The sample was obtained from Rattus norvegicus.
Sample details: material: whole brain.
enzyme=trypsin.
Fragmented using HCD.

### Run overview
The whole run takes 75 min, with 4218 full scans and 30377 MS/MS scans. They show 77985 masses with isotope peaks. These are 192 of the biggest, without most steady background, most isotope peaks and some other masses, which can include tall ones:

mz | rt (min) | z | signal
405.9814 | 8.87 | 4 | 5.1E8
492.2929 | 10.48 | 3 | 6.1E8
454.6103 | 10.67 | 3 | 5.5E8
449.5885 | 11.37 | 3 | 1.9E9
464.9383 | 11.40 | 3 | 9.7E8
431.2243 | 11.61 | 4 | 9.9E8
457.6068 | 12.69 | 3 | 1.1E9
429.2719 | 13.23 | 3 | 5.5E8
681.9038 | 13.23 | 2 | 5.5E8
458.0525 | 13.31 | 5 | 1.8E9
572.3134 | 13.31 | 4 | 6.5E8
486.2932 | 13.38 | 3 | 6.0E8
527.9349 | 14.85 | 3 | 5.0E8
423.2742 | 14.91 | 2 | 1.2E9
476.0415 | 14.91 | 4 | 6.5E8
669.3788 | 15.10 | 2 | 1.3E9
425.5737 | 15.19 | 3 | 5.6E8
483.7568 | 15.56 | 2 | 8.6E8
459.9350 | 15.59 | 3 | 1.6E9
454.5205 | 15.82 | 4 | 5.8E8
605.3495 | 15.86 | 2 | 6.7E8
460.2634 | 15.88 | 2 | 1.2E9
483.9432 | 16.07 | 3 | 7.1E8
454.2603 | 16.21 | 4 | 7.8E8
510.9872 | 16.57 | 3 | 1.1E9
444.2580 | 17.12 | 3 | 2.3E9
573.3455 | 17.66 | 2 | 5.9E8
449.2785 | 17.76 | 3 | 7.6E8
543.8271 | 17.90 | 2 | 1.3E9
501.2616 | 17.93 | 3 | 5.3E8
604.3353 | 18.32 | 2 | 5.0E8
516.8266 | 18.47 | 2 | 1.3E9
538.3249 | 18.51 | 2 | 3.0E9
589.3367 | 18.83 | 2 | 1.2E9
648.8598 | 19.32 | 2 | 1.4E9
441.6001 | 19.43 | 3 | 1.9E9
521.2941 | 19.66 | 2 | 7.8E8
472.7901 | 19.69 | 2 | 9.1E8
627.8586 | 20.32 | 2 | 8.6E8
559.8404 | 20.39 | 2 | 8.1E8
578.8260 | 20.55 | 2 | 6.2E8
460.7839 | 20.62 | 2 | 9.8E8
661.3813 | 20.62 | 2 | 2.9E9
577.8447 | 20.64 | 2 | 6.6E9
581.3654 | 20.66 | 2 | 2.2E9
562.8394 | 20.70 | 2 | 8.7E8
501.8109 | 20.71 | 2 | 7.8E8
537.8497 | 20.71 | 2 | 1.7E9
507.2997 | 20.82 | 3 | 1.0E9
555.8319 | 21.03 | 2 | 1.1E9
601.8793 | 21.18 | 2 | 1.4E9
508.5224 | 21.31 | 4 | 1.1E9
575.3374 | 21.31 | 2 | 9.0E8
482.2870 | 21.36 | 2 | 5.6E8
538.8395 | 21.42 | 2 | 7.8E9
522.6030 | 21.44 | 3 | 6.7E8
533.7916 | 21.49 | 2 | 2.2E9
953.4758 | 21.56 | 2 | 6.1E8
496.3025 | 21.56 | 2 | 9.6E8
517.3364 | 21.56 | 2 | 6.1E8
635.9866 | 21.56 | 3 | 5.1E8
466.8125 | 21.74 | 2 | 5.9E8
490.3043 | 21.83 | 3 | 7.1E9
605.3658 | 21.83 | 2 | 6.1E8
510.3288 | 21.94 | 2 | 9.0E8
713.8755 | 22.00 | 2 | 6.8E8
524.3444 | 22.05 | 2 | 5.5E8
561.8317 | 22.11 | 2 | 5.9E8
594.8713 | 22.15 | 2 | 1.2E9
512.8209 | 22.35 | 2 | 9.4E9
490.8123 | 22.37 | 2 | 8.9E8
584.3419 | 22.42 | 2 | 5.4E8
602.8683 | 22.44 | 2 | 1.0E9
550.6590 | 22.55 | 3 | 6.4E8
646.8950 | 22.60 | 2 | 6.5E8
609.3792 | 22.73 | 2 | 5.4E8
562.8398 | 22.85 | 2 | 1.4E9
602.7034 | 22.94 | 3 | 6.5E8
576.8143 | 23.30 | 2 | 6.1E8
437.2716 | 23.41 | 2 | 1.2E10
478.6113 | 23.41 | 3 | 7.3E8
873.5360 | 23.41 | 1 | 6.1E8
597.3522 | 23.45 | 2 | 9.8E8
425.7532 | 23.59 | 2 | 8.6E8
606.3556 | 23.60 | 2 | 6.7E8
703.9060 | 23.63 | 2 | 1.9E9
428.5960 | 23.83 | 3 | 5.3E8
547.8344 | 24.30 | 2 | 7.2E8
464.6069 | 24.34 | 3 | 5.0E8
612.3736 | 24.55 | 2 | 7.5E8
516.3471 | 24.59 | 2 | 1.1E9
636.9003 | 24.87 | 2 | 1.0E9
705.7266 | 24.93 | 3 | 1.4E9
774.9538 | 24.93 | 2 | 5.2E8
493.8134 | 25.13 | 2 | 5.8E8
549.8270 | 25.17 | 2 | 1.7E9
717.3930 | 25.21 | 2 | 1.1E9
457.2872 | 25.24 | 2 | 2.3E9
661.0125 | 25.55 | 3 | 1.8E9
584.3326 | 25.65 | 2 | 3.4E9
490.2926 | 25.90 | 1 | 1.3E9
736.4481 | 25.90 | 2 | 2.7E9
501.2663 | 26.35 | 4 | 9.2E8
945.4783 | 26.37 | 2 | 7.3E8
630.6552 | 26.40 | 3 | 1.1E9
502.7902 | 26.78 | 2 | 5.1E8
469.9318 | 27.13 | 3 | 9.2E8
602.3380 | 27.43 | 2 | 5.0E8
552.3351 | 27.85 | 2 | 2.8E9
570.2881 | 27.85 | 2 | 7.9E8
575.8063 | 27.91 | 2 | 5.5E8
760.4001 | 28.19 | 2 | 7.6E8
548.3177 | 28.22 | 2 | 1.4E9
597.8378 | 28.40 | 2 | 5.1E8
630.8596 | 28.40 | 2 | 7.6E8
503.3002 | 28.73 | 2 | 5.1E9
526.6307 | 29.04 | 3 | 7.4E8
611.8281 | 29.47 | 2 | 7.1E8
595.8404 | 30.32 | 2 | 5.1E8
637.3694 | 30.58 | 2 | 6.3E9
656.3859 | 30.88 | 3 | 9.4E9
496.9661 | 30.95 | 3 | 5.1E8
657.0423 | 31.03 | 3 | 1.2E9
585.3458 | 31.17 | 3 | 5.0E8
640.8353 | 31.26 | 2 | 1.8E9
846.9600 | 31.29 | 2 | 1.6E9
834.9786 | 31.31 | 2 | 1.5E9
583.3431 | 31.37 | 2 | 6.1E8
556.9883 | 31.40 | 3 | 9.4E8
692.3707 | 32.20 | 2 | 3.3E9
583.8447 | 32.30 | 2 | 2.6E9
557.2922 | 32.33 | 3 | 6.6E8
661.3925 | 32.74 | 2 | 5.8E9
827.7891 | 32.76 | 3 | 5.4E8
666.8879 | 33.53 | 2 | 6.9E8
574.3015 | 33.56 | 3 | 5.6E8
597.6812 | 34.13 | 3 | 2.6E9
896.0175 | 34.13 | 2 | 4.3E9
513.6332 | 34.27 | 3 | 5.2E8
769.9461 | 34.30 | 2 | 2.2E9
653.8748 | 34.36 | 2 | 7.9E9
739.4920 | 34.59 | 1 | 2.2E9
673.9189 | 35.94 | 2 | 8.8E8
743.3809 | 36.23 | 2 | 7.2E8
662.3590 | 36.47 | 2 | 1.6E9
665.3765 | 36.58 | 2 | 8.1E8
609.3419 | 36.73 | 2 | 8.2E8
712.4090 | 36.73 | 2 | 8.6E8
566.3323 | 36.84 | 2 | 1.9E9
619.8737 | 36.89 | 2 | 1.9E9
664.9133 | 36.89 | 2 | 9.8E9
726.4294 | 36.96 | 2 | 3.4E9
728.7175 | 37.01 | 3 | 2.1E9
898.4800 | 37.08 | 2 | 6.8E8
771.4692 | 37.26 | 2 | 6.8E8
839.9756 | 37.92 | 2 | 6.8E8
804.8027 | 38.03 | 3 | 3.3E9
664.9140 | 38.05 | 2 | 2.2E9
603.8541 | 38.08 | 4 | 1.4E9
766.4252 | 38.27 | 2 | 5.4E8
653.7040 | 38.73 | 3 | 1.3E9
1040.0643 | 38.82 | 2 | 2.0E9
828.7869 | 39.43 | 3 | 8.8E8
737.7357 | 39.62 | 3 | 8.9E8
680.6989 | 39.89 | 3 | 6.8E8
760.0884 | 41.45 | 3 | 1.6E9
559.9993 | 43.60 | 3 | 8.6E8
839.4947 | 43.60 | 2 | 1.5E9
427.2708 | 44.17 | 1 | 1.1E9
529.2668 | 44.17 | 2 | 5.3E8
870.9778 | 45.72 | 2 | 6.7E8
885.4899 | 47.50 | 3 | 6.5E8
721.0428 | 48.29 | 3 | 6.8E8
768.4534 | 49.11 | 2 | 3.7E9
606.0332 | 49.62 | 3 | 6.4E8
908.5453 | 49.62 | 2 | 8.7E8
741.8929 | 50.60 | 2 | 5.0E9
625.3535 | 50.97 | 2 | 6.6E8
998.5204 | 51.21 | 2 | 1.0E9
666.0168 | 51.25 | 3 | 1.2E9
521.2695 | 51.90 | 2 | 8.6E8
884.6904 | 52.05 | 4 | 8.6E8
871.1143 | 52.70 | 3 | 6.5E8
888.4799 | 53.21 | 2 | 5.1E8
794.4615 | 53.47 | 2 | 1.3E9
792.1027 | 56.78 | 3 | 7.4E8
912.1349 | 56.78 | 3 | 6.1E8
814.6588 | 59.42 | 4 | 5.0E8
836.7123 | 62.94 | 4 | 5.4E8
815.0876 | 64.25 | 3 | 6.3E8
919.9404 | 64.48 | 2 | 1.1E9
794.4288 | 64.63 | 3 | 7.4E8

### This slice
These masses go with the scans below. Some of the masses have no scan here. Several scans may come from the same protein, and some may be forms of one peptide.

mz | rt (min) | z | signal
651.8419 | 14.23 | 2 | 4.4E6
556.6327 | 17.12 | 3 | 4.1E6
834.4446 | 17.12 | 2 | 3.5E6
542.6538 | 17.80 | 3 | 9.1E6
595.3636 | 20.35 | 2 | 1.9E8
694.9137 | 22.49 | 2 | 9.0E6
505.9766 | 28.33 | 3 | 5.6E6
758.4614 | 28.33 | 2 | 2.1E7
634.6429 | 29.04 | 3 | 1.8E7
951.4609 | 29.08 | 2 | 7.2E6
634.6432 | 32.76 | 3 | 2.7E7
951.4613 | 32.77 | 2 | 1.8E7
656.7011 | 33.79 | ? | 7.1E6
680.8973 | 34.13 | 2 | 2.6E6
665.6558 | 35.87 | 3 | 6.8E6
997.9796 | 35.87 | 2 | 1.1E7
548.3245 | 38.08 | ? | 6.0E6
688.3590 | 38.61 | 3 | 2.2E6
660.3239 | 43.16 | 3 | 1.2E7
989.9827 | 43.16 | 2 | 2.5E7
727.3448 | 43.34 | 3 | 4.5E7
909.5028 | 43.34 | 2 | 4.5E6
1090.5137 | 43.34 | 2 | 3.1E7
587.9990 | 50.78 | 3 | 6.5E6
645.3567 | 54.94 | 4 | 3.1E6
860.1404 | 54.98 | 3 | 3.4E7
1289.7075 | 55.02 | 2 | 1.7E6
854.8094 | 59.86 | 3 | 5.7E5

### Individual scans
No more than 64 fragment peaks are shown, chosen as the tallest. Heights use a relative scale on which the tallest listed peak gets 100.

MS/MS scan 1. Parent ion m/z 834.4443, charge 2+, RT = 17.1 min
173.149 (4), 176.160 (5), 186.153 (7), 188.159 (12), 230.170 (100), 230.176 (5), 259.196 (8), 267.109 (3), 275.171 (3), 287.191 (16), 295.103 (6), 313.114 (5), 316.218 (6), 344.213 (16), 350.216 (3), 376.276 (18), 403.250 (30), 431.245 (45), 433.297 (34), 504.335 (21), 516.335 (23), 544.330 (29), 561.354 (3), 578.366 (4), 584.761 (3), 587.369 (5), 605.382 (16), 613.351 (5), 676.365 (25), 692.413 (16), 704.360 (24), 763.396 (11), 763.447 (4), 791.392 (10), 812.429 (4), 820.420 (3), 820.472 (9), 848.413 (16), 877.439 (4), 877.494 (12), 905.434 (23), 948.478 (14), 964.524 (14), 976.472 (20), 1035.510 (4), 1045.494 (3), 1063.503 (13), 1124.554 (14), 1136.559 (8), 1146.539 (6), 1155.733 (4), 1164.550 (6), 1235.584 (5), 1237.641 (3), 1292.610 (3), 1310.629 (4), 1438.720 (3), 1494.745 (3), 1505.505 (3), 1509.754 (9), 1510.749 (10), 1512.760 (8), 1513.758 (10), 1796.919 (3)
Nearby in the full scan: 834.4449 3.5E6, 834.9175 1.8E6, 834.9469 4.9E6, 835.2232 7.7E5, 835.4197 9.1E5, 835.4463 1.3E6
Rank 1: (tmt)-GGSLC(cam)SGGASTAGK(tmt)
Posterior probability: 99%
Peak identities: 230.170 = tag ion, 259.196 = a1, 287.191 = b1, 316.218 = a2, 344.213 = b2, 376.276 = y1, 403.250 = a3, 431.245 = b3, 433.297 = y2, 504.335 = y3, 516.335 = a4, 544.330 = b4, 587.369 = y4-H2O, 605.382 = y4, 676.365 = a5, 692.413 = y5, 704.360 = b5, 763.396 = a6, 763.447 = y6, 791.392 = b6, 820.420 = a7, 820.472 = y7, 848.413 = b7, 877.439 = a8, 877.494 = y8, 905.434 = b8, 948.478 = a9, 964.524 = y9, 976.472 = b9, 1035.510 = a10, 1045.494 = b10-H2O, 1063.503 = b10, 1124.554 = y10, 1136.559 = a11, 1146.539 = b11-H2O, 1164.550 = b11, 1235.584 = b12, 1237.641 = y11, 1292.610 = b13

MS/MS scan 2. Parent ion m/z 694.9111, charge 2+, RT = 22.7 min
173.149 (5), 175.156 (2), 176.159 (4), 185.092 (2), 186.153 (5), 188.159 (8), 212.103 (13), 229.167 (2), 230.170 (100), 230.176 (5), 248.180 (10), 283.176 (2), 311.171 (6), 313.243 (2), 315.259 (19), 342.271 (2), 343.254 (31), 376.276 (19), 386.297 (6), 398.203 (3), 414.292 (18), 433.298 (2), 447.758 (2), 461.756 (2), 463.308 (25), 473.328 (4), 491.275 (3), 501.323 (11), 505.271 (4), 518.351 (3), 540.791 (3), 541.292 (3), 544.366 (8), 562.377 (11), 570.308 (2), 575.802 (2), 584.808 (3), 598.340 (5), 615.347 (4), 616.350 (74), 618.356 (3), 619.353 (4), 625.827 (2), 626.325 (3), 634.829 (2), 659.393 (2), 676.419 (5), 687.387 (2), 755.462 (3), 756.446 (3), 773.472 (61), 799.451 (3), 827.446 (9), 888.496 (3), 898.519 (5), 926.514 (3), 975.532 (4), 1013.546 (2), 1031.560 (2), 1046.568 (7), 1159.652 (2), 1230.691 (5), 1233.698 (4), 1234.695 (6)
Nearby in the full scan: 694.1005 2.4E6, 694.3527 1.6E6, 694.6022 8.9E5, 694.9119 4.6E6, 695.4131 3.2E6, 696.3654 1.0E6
Rank 1: (tmt)-LASDPNVSK(tmt)
Posterior probability: 99%
Peak identities: 212.103 = internal-PN, 230.170 = tag ion, 311.171 = internal-PNV, 315.259 = a1, 343.254 = b1, 376.276 = y1, 386.297 = a2, 398.203 = internal-PNVS, 414.292 = b2, 463.308 = y2, 473.328 = a3, 501.323 = b3, 544.366 = y3-H2O, 562.377 = y3, 598.340 = b4-H2O, 616.350 = b4, 659.393 = y4-NH3, 676.419 = y4, 755.462 = y5-H2O, 756.446 = y5-NH3, 773.472 = y5, 799.451 = a6, 827.446 = b6, 888.496 = y6, 898.519 = a7, 926.514 = b7, 975.532 = y7, 1013.546 = b8, 1046.568 = y8

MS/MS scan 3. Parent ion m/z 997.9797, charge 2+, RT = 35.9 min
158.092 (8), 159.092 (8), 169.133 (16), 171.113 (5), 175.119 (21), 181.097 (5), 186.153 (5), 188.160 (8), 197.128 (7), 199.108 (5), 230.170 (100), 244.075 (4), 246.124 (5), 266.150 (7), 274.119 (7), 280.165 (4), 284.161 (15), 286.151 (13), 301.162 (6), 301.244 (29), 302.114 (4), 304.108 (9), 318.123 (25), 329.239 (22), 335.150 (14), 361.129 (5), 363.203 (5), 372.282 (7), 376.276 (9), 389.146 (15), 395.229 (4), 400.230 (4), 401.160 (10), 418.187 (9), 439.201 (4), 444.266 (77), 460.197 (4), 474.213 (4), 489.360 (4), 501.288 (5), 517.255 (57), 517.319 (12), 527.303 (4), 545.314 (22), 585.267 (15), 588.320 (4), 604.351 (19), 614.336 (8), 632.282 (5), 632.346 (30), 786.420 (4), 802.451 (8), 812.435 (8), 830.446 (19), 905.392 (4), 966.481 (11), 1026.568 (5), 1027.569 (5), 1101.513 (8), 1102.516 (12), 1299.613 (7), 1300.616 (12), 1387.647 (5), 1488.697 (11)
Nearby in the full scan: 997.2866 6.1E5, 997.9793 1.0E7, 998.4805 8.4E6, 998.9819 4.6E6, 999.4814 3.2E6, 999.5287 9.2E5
Rank 1: (tmt)-VDTSPTPVSWDVM(ox)C(cam)R
Posterior probability: 99%
Peak identities: 158.092 = y1-NH3, 159.092 = W immonium, 175.119 = y1, 230.170 = tag ion, 266.150 = internal-PVS-H2O, 284.161 = internal-PVS, 301.244 = a1, 318.123 = y2-NH3, 329.239 = b1, 335.150 = y2, 389.146 = internal-SWD, 395.229 = internal-PTPV, 418.187 = y3-CH4SO, 444.266 = b2, 517.255 = y4-CH4SO, 517.319 = a3, 527.303 = b3-H2O, 545.314 = b3, 585.267 = internal-PVSWD, 604.351 = a4, 614.336 = b4-H2O, 632.282 = y5-CH4SO, 632.346 = b4, 802.451 = a6, 812.435 = b6-H2O, 830.446 = b6, 905.392 = y7-CH4SO, 1026.568 = b8, 1027.569 = b8 M+1, 1101.513 = y9-CH4SO, 1299.613 = y11-CH4SO

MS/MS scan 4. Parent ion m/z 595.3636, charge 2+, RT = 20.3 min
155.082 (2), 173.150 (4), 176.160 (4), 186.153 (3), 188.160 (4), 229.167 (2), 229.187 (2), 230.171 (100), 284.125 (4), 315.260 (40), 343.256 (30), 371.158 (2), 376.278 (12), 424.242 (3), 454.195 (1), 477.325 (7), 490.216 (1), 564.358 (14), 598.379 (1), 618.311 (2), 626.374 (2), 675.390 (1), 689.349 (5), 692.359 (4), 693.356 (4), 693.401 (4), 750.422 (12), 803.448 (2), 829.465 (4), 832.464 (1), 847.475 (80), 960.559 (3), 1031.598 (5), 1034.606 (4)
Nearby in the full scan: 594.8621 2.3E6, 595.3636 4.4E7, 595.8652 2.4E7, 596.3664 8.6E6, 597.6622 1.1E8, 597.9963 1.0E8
Rank 1: (tmt)-IPGESTK(tmt)
Posterior probability: 99%
Peak identities: 155.082 = internal-PG, 230.171 = tag ion, 284.125 = internal-PGE, 315.260 = a1, 343.256 = b1, 371.158 = internal-PGES, 376.278 = y1, 424.242 = y6^2, 477.325 = y2, 564.358 = y3, 598.379 = a4, 626.374 = b4, 675.390 = y4-H2O, 693.401 = y4, 750.422 = y5, 829.465 = y6-H2O, 847.475 = y6

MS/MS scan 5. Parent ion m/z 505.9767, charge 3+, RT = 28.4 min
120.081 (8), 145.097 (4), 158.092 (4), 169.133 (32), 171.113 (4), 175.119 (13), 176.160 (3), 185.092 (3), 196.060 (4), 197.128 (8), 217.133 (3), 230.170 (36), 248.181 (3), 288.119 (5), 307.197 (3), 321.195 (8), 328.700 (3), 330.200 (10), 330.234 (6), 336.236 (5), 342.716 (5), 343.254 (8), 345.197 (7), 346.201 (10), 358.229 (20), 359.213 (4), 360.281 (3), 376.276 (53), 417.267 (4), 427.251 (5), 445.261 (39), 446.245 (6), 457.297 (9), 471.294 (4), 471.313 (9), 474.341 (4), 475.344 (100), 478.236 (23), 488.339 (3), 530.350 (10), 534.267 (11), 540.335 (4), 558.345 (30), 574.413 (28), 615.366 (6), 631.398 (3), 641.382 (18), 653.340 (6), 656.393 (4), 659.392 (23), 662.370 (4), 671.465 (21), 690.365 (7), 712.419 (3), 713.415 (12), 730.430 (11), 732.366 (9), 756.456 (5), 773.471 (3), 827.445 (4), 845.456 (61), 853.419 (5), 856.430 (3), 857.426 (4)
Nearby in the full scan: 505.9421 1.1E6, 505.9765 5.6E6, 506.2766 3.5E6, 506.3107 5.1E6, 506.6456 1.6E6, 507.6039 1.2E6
Rank 1: (tmt)-QSLTADPVVK(tmt)
Posterior probability: 99%
Peak identities: 169.133 = internal-PV-CO, 197.128 = internal-PV, 230.170 = tag ion, 288.119 = internal-TAD, 330.234 = a1, 336.236 = y4^2, 358.229 = b1, 376.276 = y1, 417.267 = a2, 427.251 = b2-H2O, 445.261 = b2, 475.344 = y2, 530.350 = a3, 540.335 = b3-H2O, 558.345 = b3, 574.413 = y3, 631.398 = a4, 641.382 = b4-H2O, 659.392 = b4, 671.465 = y4, 712.419 = b5-H2O, 730.430 = b5, 827.445 = b6-H2O, 845.456 = b6

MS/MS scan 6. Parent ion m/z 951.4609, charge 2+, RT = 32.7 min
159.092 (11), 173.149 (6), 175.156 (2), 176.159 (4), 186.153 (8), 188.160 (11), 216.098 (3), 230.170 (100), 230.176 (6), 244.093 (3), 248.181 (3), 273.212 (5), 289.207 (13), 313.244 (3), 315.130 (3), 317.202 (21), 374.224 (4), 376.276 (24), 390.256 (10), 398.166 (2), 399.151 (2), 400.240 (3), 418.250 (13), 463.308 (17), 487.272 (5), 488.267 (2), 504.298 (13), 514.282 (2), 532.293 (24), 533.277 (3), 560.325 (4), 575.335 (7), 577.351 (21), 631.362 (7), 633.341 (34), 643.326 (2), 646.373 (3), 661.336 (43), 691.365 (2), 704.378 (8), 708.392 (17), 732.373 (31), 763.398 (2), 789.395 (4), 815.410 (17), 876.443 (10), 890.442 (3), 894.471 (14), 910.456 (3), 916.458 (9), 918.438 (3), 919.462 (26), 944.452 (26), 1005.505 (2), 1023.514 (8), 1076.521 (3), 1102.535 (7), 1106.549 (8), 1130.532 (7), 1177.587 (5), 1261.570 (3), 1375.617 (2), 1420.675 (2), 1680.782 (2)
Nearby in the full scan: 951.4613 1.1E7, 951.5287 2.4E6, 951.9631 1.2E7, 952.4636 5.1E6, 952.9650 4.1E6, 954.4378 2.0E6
Rank 1: (tmt)-STNEAM(ox)EWMNSK(tmt)
Posterior probability: 99%
Peak identities: 159.092 = W immonium, 216.098 = internal-TN, 230.170 = tag ion, 244.093 = internal-NE, 289.207 = a1, 315.130 = internal-NEA, 317.202 = b1, 376.276 = y1, 390.256 = a2, 400.240 = b2-H2O, 418.250 = b2, 463.308 = y2, 504.298 = a3, 514.282 = b3-H2O, 532.293 = b3, 560.325 = y3-NH3, 577.351 = y3, 633.341 = a4, 643.326 = b4-H2O, 661.336 = b4, 691.365 = y4-NH3, 704.378 = a5, 708.392 = y4, 732.373 = b5, 815.410 = b6-CH4SO, 894.471 = y5, 919.462 = p-CH4SO^2, 944.452 = b7-CH4SO, 1005.505 = y6-H2O, 1023.514 = y6, 1106.549 = y7-CH4SO, 1130.532 = b8-CH4SO, 1177.587 = y8-CH4SO, 1261.570 = b9-CH4SO, 1375.617 = b10-CH4SO, 1420.675 = y10-CH4SO

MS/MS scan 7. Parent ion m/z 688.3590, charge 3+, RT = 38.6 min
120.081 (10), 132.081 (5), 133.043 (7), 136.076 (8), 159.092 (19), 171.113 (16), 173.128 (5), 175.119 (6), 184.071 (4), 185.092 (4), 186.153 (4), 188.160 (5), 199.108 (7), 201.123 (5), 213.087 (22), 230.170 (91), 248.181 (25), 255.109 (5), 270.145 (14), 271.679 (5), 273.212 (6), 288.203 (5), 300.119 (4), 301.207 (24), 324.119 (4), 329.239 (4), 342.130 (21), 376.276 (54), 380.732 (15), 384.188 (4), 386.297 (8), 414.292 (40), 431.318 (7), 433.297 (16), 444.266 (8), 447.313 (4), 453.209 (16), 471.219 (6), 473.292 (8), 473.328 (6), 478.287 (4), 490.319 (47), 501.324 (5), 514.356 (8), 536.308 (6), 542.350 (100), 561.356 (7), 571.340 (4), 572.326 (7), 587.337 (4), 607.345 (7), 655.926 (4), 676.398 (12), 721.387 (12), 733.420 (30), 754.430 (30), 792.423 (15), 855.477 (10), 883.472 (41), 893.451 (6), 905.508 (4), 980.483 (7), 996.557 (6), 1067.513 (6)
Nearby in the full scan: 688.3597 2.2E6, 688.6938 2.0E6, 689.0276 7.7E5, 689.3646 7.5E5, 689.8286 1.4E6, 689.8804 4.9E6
Rank 1: (tmt)-AIQPDELSSC(cam)GWNK(tmt)
Posterior probability: 99%
Peak identities: 133.043 = C(cam) immonium, 159.092 = W immonium, 173.128 = internal-LS-CO, 185.092 = internal-PD-CO, 201.123 = internal-LS, 213.087 = internal-PD, 230.170 = tag ion, 273.212 = a1, 301.207 = b1, 324.119 = internal-PDE-H2O, 342.130 = internal-PDE, 376.276 = y1, 386.297 = a2, 414.292 = b2, 473.292 = y2-NH3, 490.319 = y2, 514.356 = a3, 542.350 = b3, 676.398 = y3, 733.420 = y4, 754.430 = b5, 855.477 = a6, 883.472 = b6, 893.451 = y5, 980.483 = y6, 996.557 = b7, 1067.513 = y7

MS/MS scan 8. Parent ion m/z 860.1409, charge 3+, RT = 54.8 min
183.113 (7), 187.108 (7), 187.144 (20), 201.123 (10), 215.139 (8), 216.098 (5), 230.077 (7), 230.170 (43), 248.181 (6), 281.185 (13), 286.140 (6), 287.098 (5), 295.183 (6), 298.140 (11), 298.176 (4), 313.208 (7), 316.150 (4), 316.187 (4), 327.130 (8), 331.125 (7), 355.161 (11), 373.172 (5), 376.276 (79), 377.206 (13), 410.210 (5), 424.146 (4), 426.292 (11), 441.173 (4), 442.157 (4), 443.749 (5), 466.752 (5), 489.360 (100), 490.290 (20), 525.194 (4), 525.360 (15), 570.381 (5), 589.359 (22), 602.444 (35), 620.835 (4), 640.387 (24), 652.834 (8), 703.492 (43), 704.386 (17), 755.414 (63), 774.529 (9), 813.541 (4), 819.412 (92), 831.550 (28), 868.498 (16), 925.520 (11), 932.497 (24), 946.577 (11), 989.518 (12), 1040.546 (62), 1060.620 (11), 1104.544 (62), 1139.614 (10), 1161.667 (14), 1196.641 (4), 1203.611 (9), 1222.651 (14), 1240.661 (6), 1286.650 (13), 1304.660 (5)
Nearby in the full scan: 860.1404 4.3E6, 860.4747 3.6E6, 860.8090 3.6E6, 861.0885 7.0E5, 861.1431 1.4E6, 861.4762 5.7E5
Rank 1: (tmt)-M(ox)LVDDIGDVTITNDGATILK(tmt)
Posterior probability: 99%
Peak identities: 183.113 = internal-VT-H2O, 187.144 = internal-TI-CO, 201.123 = internal-VT, 215.139 = internal-TI, 216.098 = internal-TN, 230.077 = internal-ND, 230.170 = tag ion, 286.140 = internal-DIG, 287.098 = internal-NDG, 298.140 = internal-DVT-H2O, 298.176 = internal-TIT-H2O, 316.150 = internal-DVT, 316.187 = internal-TIT, 331.125 = internal-TND, 373.172 = internal-GDVT, 376.276 = y1, 377.206 = b1, 426.292 = b2-CH4SO, 489.360 = y2, 490.290 = b2, 525.360 = b3-CH4SO, 589.359 = b3, 602.444 = y3, 640.387 = b4-CH4SO, 703.492 = y4, 704.386 = b4, 755.414 = b5-CH4SO, 774.529 = y5, 813.541 = y6-H2O, 819.412 = b5, 831.550 = y6, 868.498 = b6-CH4SO, 925.520 = b7-CH4SO, 932.497 = b6, 946.577 = y7, 989.518 = b7, 1040.546 = b8-CH4SO, 1060.620 = y8, 1104.544 = b8, 1139.614 = b9-CH4SO, 1161.667 = y9, 1203.611 = b9, 1240.661 = b10-CH4SO, 1286.650 = b10-H2O, 1304.660 = b10

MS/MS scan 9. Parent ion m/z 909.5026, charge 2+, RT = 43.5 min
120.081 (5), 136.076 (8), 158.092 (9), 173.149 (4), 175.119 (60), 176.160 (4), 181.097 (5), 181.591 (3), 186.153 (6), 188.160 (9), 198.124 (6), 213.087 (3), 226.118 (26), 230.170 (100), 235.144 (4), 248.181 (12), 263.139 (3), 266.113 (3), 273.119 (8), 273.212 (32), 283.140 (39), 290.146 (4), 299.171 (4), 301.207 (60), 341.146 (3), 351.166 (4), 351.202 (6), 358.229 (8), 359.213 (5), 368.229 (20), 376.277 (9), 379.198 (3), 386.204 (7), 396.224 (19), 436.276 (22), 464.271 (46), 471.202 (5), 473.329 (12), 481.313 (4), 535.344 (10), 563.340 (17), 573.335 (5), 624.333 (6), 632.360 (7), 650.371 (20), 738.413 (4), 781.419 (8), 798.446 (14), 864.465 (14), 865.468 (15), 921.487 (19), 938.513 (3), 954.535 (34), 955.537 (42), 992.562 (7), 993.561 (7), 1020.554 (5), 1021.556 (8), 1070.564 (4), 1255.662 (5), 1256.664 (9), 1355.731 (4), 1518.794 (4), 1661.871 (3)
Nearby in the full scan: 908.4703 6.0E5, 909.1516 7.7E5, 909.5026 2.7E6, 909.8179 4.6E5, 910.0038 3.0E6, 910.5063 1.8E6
Rank 1: (tmt)-AYVSVDGVPQGILDR
Posterior probability: 99%
Peak identities: 136.076 = Y immonium, 158.092 = y1-NH3, 175.119 = y1, 198.124 = internal-PQ-CO, 226.118 = internal-PQ, 230.170 = tag ion, 235.144 = internal-YV-CO, 263.139 = internal-YV, 273.119 = y2-NH3, 273.212 = a1, 283.140 = internal-PQG, 290.146 = y2, 299.171 = internal-QGI, 301.207 = b1, 386.204 = y3-NH3, 396.224 = internal-PQGI, 436.276 = a2, 464.271 = b2, 535.344 = a3, 563.340 = b3, 573.335 = y5, 624.333 = internal-PQGILD, 632.360 = b4-H2O, 650.371 = b4, 781.419 = y7-NH3, 798.446 = y7, 864.465 = b6, 865.468 = b6 M+1, 921.487 = b7, 954.535 = y9, 992.562 = a8, 993.561 = a8 M+1, 1020.554 = b8, 1255.662 = y12

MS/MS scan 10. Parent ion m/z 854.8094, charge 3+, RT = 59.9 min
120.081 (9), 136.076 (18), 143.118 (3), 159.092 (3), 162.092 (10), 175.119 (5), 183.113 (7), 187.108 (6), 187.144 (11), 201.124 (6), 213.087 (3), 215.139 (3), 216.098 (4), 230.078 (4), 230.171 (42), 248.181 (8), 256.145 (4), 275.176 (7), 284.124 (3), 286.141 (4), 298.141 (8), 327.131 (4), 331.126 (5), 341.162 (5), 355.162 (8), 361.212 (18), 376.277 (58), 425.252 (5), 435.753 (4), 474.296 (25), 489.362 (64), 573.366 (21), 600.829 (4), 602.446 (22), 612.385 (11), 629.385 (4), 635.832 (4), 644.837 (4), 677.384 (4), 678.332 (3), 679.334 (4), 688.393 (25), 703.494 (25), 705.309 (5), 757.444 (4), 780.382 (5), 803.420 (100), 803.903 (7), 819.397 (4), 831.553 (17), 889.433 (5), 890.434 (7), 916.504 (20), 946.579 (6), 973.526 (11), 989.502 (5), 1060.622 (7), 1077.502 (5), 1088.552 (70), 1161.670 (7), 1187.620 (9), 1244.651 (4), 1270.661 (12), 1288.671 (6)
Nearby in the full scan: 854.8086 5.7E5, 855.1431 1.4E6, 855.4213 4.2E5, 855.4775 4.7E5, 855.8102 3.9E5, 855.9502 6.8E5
Compared with scan 8, this peptide measures about 15.99 Da lighter. Recurring here: scan 8's y1, y2, y3, y4, y6, y7, y8 and y9. Shifted by that mass: scan 8's b1 to 361.212, b2 to 474.296, b3 to 573.366, b4 to 688.393, b5 to 803.420.
Rank 1: (tmt)-MLVDDIGDVTITNDGATILK(tmt)
Posterior probability: 99%
Peak identities: 183.113 = internal-VT-H2O, 187.144 = internal-TI-CO, 201.124 = internal-VT, 215.139 = internal-TI, 216.098 = internal-TN, 230.078 = internal-ND, 230.171 = tag ion, 286.141 = internal-DIG, 331.126 = internal-TND, 361.212 = b1, 376.277 = y1, 474.296 = b2, 489.362 = y2, 573.366 = b3, 602.446 = y3, 688.393 = b4, 703.494 = y4, 803.420 = b5, 831.553 = y6, 916.504 = b6, 946.579 = y7, 973.526 = b7, 1060.622 = y8, 1088.552 = b8, 1161.670 = y9, 1187.620 = b9, 1270.661 = b10-H2O, 1288.671 = b10

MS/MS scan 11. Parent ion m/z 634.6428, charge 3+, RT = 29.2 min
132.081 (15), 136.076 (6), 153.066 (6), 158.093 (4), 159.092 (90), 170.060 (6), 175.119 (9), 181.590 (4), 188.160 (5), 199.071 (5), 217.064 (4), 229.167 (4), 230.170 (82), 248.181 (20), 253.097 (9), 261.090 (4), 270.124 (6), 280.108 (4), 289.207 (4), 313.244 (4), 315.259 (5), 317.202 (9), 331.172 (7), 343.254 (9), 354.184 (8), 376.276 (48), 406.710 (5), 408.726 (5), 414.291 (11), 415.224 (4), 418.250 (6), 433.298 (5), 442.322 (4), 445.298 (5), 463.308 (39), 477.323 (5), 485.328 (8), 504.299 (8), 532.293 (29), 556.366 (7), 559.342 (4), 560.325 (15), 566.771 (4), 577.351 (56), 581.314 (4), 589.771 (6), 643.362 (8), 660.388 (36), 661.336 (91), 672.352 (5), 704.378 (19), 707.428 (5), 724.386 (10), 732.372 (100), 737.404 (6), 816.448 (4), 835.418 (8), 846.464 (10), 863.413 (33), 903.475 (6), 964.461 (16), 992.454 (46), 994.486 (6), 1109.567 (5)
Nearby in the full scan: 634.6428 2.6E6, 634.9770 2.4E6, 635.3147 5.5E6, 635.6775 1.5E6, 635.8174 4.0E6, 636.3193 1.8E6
The same neutral mass as scan 6, at another charge, but 4 min earlier. A modification may sit on another residue here, which would move the fragments between the two sites. The peaks in common include that scan's b1, b2, b3, b4, b5, y1, y2 and y3.
Rank 1: (tmt)-STNEAMEWM(ox)NSK(tmt)
Posterior probability: 99%
Peak identities: 159.092 = W immonium, 230.170 = tag ion, 261.090 = internal-ME, 289.207 = a1, 317.202 = b1, 354.184 = y4-NH3^2, 376.276 = y1, 418.250 = b2, 445.298 = y2-H2O, 463.308 = y2, 504.299 = a3, 532.293 = b3, 559.342 = y3-H2O, 560.325 = y3-NH3, 577.351 = y3, 660.388 = y4-CH4SO, 661.336 = b4, 704.378 = a5, 724.386 = y4, 732.372 = b5, 835.418 = a6, 846.464 = y5-CH4SO, 863.413 = b6, 964.461 = a7, 992.454 = b7

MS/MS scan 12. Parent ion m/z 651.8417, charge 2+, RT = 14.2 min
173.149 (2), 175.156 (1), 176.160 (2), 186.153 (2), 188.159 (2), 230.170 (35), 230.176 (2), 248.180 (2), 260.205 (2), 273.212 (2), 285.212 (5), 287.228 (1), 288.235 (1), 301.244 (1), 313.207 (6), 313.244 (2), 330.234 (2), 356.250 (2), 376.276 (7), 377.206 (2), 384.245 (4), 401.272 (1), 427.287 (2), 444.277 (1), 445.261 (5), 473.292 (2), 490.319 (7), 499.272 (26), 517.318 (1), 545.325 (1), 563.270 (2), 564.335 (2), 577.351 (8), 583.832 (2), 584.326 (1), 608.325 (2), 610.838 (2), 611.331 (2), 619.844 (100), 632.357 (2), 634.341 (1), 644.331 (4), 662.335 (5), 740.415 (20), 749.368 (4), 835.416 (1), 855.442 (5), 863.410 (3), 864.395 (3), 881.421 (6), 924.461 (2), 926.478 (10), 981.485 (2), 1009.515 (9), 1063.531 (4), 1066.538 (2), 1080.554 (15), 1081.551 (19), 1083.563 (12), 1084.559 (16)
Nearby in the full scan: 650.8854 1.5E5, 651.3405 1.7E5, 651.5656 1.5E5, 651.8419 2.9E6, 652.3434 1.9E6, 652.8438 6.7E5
Rank 1: (tmt)-M(ox)ADYSNK(tmt)
Posterior probability: 99%
Peak identities: 230.170 = tag ion, 376.276 = y1, 377.206 = b1, 384.245 = b2-CH4SO, 473.292 = y2-NH3, 490.319 = y2, 499.272 = b3-CH4SO, 563.270 = b3, 577.351 = y3, 619.844 = p-CH4SO^2, 662.335 = b4-CH4SO, 740.415 = y4, 749.368 = b5-CH4SO, 855.442 = y5, 863.410 = b6-CH4SO, 926.478 = y6

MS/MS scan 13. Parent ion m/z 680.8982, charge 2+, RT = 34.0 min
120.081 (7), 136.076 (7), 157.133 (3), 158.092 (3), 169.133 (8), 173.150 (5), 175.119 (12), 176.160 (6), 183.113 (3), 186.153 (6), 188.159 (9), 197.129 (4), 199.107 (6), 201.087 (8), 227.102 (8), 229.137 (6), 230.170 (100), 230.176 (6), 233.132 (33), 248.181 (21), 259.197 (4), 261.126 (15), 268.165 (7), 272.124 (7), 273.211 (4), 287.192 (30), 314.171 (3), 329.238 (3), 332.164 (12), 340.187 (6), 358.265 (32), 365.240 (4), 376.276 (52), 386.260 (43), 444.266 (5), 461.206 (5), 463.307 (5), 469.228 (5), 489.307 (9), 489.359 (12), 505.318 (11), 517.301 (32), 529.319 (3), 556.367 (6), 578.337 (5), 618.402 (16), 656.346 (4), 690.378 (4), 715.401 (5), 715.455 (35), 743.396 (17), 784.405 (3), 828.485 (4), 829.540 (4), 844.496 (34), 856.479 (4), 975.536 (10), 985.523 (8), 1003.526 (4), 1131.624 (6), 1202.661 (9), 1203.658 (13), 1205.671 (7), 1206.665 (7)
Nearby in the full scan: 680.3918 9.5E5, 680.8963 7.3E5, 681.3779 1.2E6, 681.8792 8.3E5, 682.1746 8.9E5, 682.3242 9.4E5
Rank 1: (tmt)-GVMPELEK(tmt)
Posterior probability: 99%
Peak identities: 230.170 = tag ion, 259.197 = a1, 287.192 = b1, 340.187 = internal-PEL, 358.265 = a2, 376.276 = y1, 386.260 = b2, 469.228 = internal-PELE, 489.307 = a3, 505.318 = y2, 517.301 = b3, 618.402 = y3, 715.401 = a5, 743.396 = b5, 828.485 = a6, 844.496 = y5, 856.479 = b6, 975.536 = y6, 985.523 = b7

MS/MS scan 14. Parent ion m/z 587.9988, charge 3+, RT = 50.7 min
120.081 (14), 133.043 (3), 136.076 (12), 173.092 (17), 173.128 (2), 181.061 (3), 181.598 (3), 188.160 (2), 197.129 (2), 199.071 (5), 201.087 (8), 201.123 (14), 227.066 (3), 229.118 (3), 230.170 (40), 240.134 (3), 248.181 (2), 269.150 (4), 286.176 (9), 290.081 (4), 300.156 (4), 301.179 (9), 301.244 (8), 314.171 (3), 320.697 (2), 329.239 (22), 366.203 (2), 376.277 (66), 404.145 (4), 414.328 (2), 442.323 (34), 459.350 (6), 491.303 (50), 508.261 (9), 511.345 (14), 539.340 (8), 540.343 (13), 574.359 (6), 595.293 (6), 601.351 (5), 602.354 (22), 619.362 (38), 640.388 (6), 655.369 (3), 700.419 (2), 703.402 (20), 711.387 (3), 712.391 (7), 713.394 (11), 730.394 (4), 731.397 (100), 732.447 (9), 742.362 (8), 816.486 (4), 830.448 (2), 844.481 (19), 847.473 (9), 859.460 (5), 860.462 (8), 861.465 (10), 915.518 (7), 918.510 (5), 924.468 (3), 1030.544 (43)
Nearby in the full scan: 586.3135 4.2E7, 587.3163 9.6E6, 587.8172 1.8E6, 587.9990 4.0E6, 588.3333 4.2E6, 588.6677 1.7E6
Rank 1: (tmt)-VLC(cam)ELADLQDK(tmt)
Posterior probability: 99%
Peak identities: 133.043 = C(cam) immonium, 201.123 = internal-DL-CO, 229.118 = internal-DL, 230.170 = tag ion, 290.081 = internal-C(cam)E, 300.156 = internal-LAD, 301.179 = y3-H2O^2, 301.244 = a1, 314.171 = internal-ELA, 329.239 = b1, 376.277 = y1, 414.328 = a2, 442.323 = b2, 491.303 = y2, 574.359 = a3, 601.351 = y3-H2O, 602.354 = b3, 619.362 = y3, 703.402 = a4, 731.397 = b4, 732.447 = y4, 816.486 = a5, 830.448 = y5-NH3, 844.481 = b5, 847.473 = y5, 915.518 = b6, 918.510 = y6, 1030.544 = b7

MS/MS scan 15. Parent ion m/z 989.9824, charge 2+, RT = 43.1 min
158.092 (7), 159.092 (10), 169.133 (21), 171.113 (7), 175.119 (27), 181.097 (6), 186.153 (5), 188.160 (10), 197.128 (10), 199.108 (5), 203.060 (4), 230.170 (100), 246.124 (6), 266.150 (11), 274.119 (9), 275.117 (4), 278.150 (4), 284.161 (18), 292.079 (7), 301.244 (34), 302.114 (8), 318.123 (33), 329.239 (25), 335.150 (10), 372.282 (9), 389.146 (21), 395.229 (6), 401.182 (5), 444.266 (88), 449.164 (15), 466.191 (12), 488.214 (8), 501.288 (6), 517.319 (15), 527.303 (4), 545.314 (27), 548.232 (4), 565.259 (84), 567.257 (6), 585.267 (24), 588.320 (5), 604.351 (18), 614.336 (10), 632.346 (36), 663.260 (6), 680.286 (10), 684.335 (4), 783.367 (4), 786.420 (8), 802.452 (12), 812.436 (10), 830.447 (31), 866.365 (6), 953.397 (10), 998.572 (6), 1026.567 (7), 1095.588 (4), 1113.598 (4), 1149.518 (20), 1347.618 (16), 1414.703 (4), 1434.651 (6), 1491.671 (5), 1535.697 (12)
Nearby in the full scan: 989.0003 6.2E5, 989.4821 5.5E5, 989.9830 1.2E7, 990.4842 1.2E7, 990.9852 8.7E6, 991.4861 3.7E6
Relative to scan 3, the neutral mass is about 15.99 Da lighter. Shared peaks include scan 3's b1, b2, b3, b4, b6, b8, y1 and y2.
Rank 1: (tmt)-VDTSPTPVSWDVMC(cam)R
Posterior probability: 99%
Peak identities: 158.092 = y1-NH3, 159.092 = W immonium, 169.133 = internal-PV-CO, 171.113 = internal-PT-CO, 175.119 = y1, 181.097 = internal-PT-H2O, 197.128 = internal-PV, 199.108 = internal-PT, 230.170 = tag ion, 246.124 = internal-SW-CO, 266.150 = internal-PVS-H2O, 274.119 = internal-SW, 284.161 = internal-PVS, 292.079 = internal-MC(cam), 301.244 = a1, 302.114 = internal-WD, 318.123 = y2-NH3, 329.239 = b1, 335.150 = y2, 389.146 = internal-SWD, 395.229 = internal-PTPV, 401.182 = internal-WDV, 444.266 = b2, 449.164 = y3-NH3, 466.191 = y3, 488.214 = internal-VSWD, 517.319 = a3, 527.303 = b3-H2O, 545.314 = b3, 548.232 = y4-NH3, 565.259 = y4, 585.267 = internal-PVSWD, 604.351 = a4, 614.336 = b4-H2O, 632.346 = b4, 663.260 = y5-NH3, 680.286 = y5, 684.335 = internal-PVSWDV, 802.452 = a6, 812.436 = b6-H2O, 830.447 = b6, 866.365 = y6, 953.397 = y7, 998.572 = a8, 1026.567 = b8, 1095.588 = b9-H2O, 1113.598 = b9, 1149.518 = y9, 1347.618 = y11, 1414.703 = b11, 1434.651 = y12, 1535.697 = y13

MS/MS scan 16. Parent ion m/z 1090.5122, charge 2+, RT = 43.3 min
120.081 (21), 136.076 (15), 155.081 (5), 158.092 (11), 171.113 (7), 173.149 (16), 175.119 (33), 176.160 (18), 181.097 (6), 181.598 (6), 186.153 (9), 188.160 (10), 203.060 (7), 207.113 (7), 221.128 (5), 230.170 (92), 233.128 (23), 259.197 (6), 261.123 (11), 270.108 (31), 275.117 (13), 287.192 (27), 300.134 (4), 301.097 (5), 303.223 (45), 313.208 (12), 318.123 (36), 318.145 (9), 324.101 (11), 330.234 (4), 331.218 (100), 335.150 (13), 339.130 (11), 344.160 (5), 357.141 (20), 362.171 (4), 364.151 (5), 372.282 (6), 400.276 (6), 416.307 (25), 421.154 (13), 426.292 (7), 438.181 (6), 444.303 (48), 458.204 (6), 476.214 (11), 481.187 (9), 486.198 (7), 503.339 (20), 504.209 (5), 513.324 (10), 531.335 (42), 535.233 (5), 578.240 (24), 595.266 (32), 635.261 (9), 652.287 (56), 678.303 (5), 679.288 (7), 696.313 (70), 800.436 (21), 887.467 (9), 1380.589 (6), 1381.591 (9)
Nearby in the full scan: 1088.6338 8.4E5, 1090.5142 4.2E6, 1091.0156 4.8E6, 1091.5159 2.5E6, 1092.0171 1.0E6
Rank 1: (tmt)-TLSPGDSFSTFDTPYC(cam)R
Posterior probability: 99%
Peak identities: 120.081 = F immonium, 136.076 = Y immonium, 155.081 = internal-PG, 158.092 = y1-NH3, 175.119 = y1, 230.170 = tag ion, 233.128 = internal-PY-CO, 261.123 = internal-PY, 270.108 = internal-PGD, 303.223 = a1, 318.123 = y2-NH3, 324.101 = internal-YC(cam), 331.218 = b1, 335.150 = y2, 344.160 = internal-TPY-H2O, 357.141 = internal-SPGD, 362.171 = internal-TPY, 364.151 = internal-TFD, 416.307 = a2, 421.154 = internal-PYC(cam), 426.292 = b2-H2O, 444.303 = b2, 481.187 = y3-NH3, 503.339 = a3, 504.209 = internal-PGDSF, 513.324 = b3-H2O, 531.335 = b3, 578.240 = y4-NH3, 595.266 = y4, 678.303 = y5-H2O, 679.288 = y5-NH3, 696.313 = y5, 800.436 = b6, 887.467 = b7, 1380.589 = y11, 1381.591 = y11 M+1

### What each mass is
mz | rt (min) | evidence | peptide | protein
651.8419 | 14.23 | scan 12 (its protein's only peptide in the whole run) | (tmt)-M(ox)ADYSNK(tmt) | Pdpr (rests on one peptide)
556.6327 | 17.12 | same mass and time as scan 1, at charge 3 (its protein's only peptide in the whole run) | (tmt)-GGSLC(cam)SGGASTAGK(tmt) | Ubr3 (rests on one peptide)
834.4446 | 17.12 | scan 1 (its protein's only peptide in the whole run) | (tmt)-GGSLC(cam)SGGASTAGK(tmt) | Ubr3 (rests on one peptide)
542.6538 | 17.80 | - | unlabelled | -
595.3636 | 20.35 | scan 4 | (tmt)-IPGESTK(tmt) | Nit2
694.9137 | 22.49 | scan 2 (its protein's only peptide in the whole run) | (tmt)-LASDPNVSK(tmt) | Frmd4a (rests on one peptide)
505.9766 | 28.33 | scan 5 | (tmt)-QSLTADPVVK(tmt) | Hspa4
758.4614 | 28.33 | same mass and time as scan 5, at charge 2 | (tmt)-QSLTADPVVK(tmt) | Hspa4
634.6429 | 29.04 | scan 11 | (tmt)-STNEAMEWM(ox)NSK(tmt) | Hspa4
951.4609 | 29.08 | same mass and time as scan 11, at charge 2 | (tmt)-STNEAMEWM(ox)NSK(tmt) | Hspa4
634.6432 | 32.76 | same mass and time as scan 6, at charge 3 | (tmt)-STNEAM(ox)EWMNSK(tmt) | Hspa4
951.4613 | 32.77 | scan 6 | (tmt)-STNEAM(ox)EWMNSK(tmt) | Hspa4
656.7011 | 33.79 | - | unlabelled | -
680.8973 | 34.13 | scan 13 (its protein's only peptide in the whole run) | (tmt)-GVMPELEK(tmt) | Slc22a23 (rests on one peptide)
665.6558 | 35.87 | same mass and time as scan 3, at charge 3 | (tmt)-VDTSPTPVSWDVM(ox)C(cam)R | Ndufb8
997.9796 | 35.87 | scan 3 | (tmt)-VDTSPTPVSWDVM(ox)C(cam)R | Ndufb8
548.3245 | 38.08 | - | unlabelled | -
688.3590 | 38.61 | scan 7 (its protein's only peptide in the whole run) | (tmt)-AIQPDELSSC(cam)GWNK(tmt) | Ralgps2 (rests on one peptide)
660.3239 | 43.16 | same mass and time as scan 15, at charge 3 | (tmt)-VDTSPTPVSWDVMC(cam)R | Ndufb8
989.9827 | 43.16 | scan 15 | (tmt)-VDTSPTPVSWDVMC(cam)R | Ndufb8
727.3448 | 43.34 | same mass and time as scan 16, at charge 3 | (tmt)-TLSPGDSFSTFDTPYC(cam)R | Nit2
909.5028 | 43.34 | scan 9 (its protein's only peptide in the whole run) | (tmt)-AYVSVDGVPQGILDR | Glb1 (rests on one peptide)
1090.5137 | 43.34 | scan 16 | (tmt)-TLSPGDSFSTFDTPYC(cam)R | Nit2
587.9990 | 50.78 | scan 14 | (tmt)-VLC(cam)ELADLQDK(tmt) | Tcp1
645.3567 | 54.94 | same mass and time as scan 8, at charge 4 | (tmt)-M(ox)LVDDIGDVTITNDGATILK(tmt) | Tcp1
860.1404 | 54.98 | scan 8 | (tmt)-M(ox)LVDDIGDVTITNDGATILK(tmt) | Tcp1
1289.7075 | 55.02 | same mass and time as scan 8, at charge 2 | (tmt)-M(ox)LVDDIGDVTITNDGATILK(tmt) | Tcp1
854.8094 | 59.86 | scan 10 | (tmt)-MLVDDIGDVTITNDGATILK(tmt) | Tcp1

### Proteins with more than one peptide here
- Scans 4 and 16: 2 peptides of Omega-amidase NIT2 (Nit2, Q497B0). These scans cover residues 61-67 and 131-147 of its 276 residues.
- Scans 5, 6 and 11: 2 peptides of Heat shock 70 kDa protein 4 (Hspa4, O88600). These scans cover residues 737-748 and 755-764 of its 840 residues.
- Scans 8, 10 and 14: 2 peptides of T-complex protein 1 subunit alpha (Tcp1, P28480). These scans cover residues 44-63 and 74-84 of its 556 residues.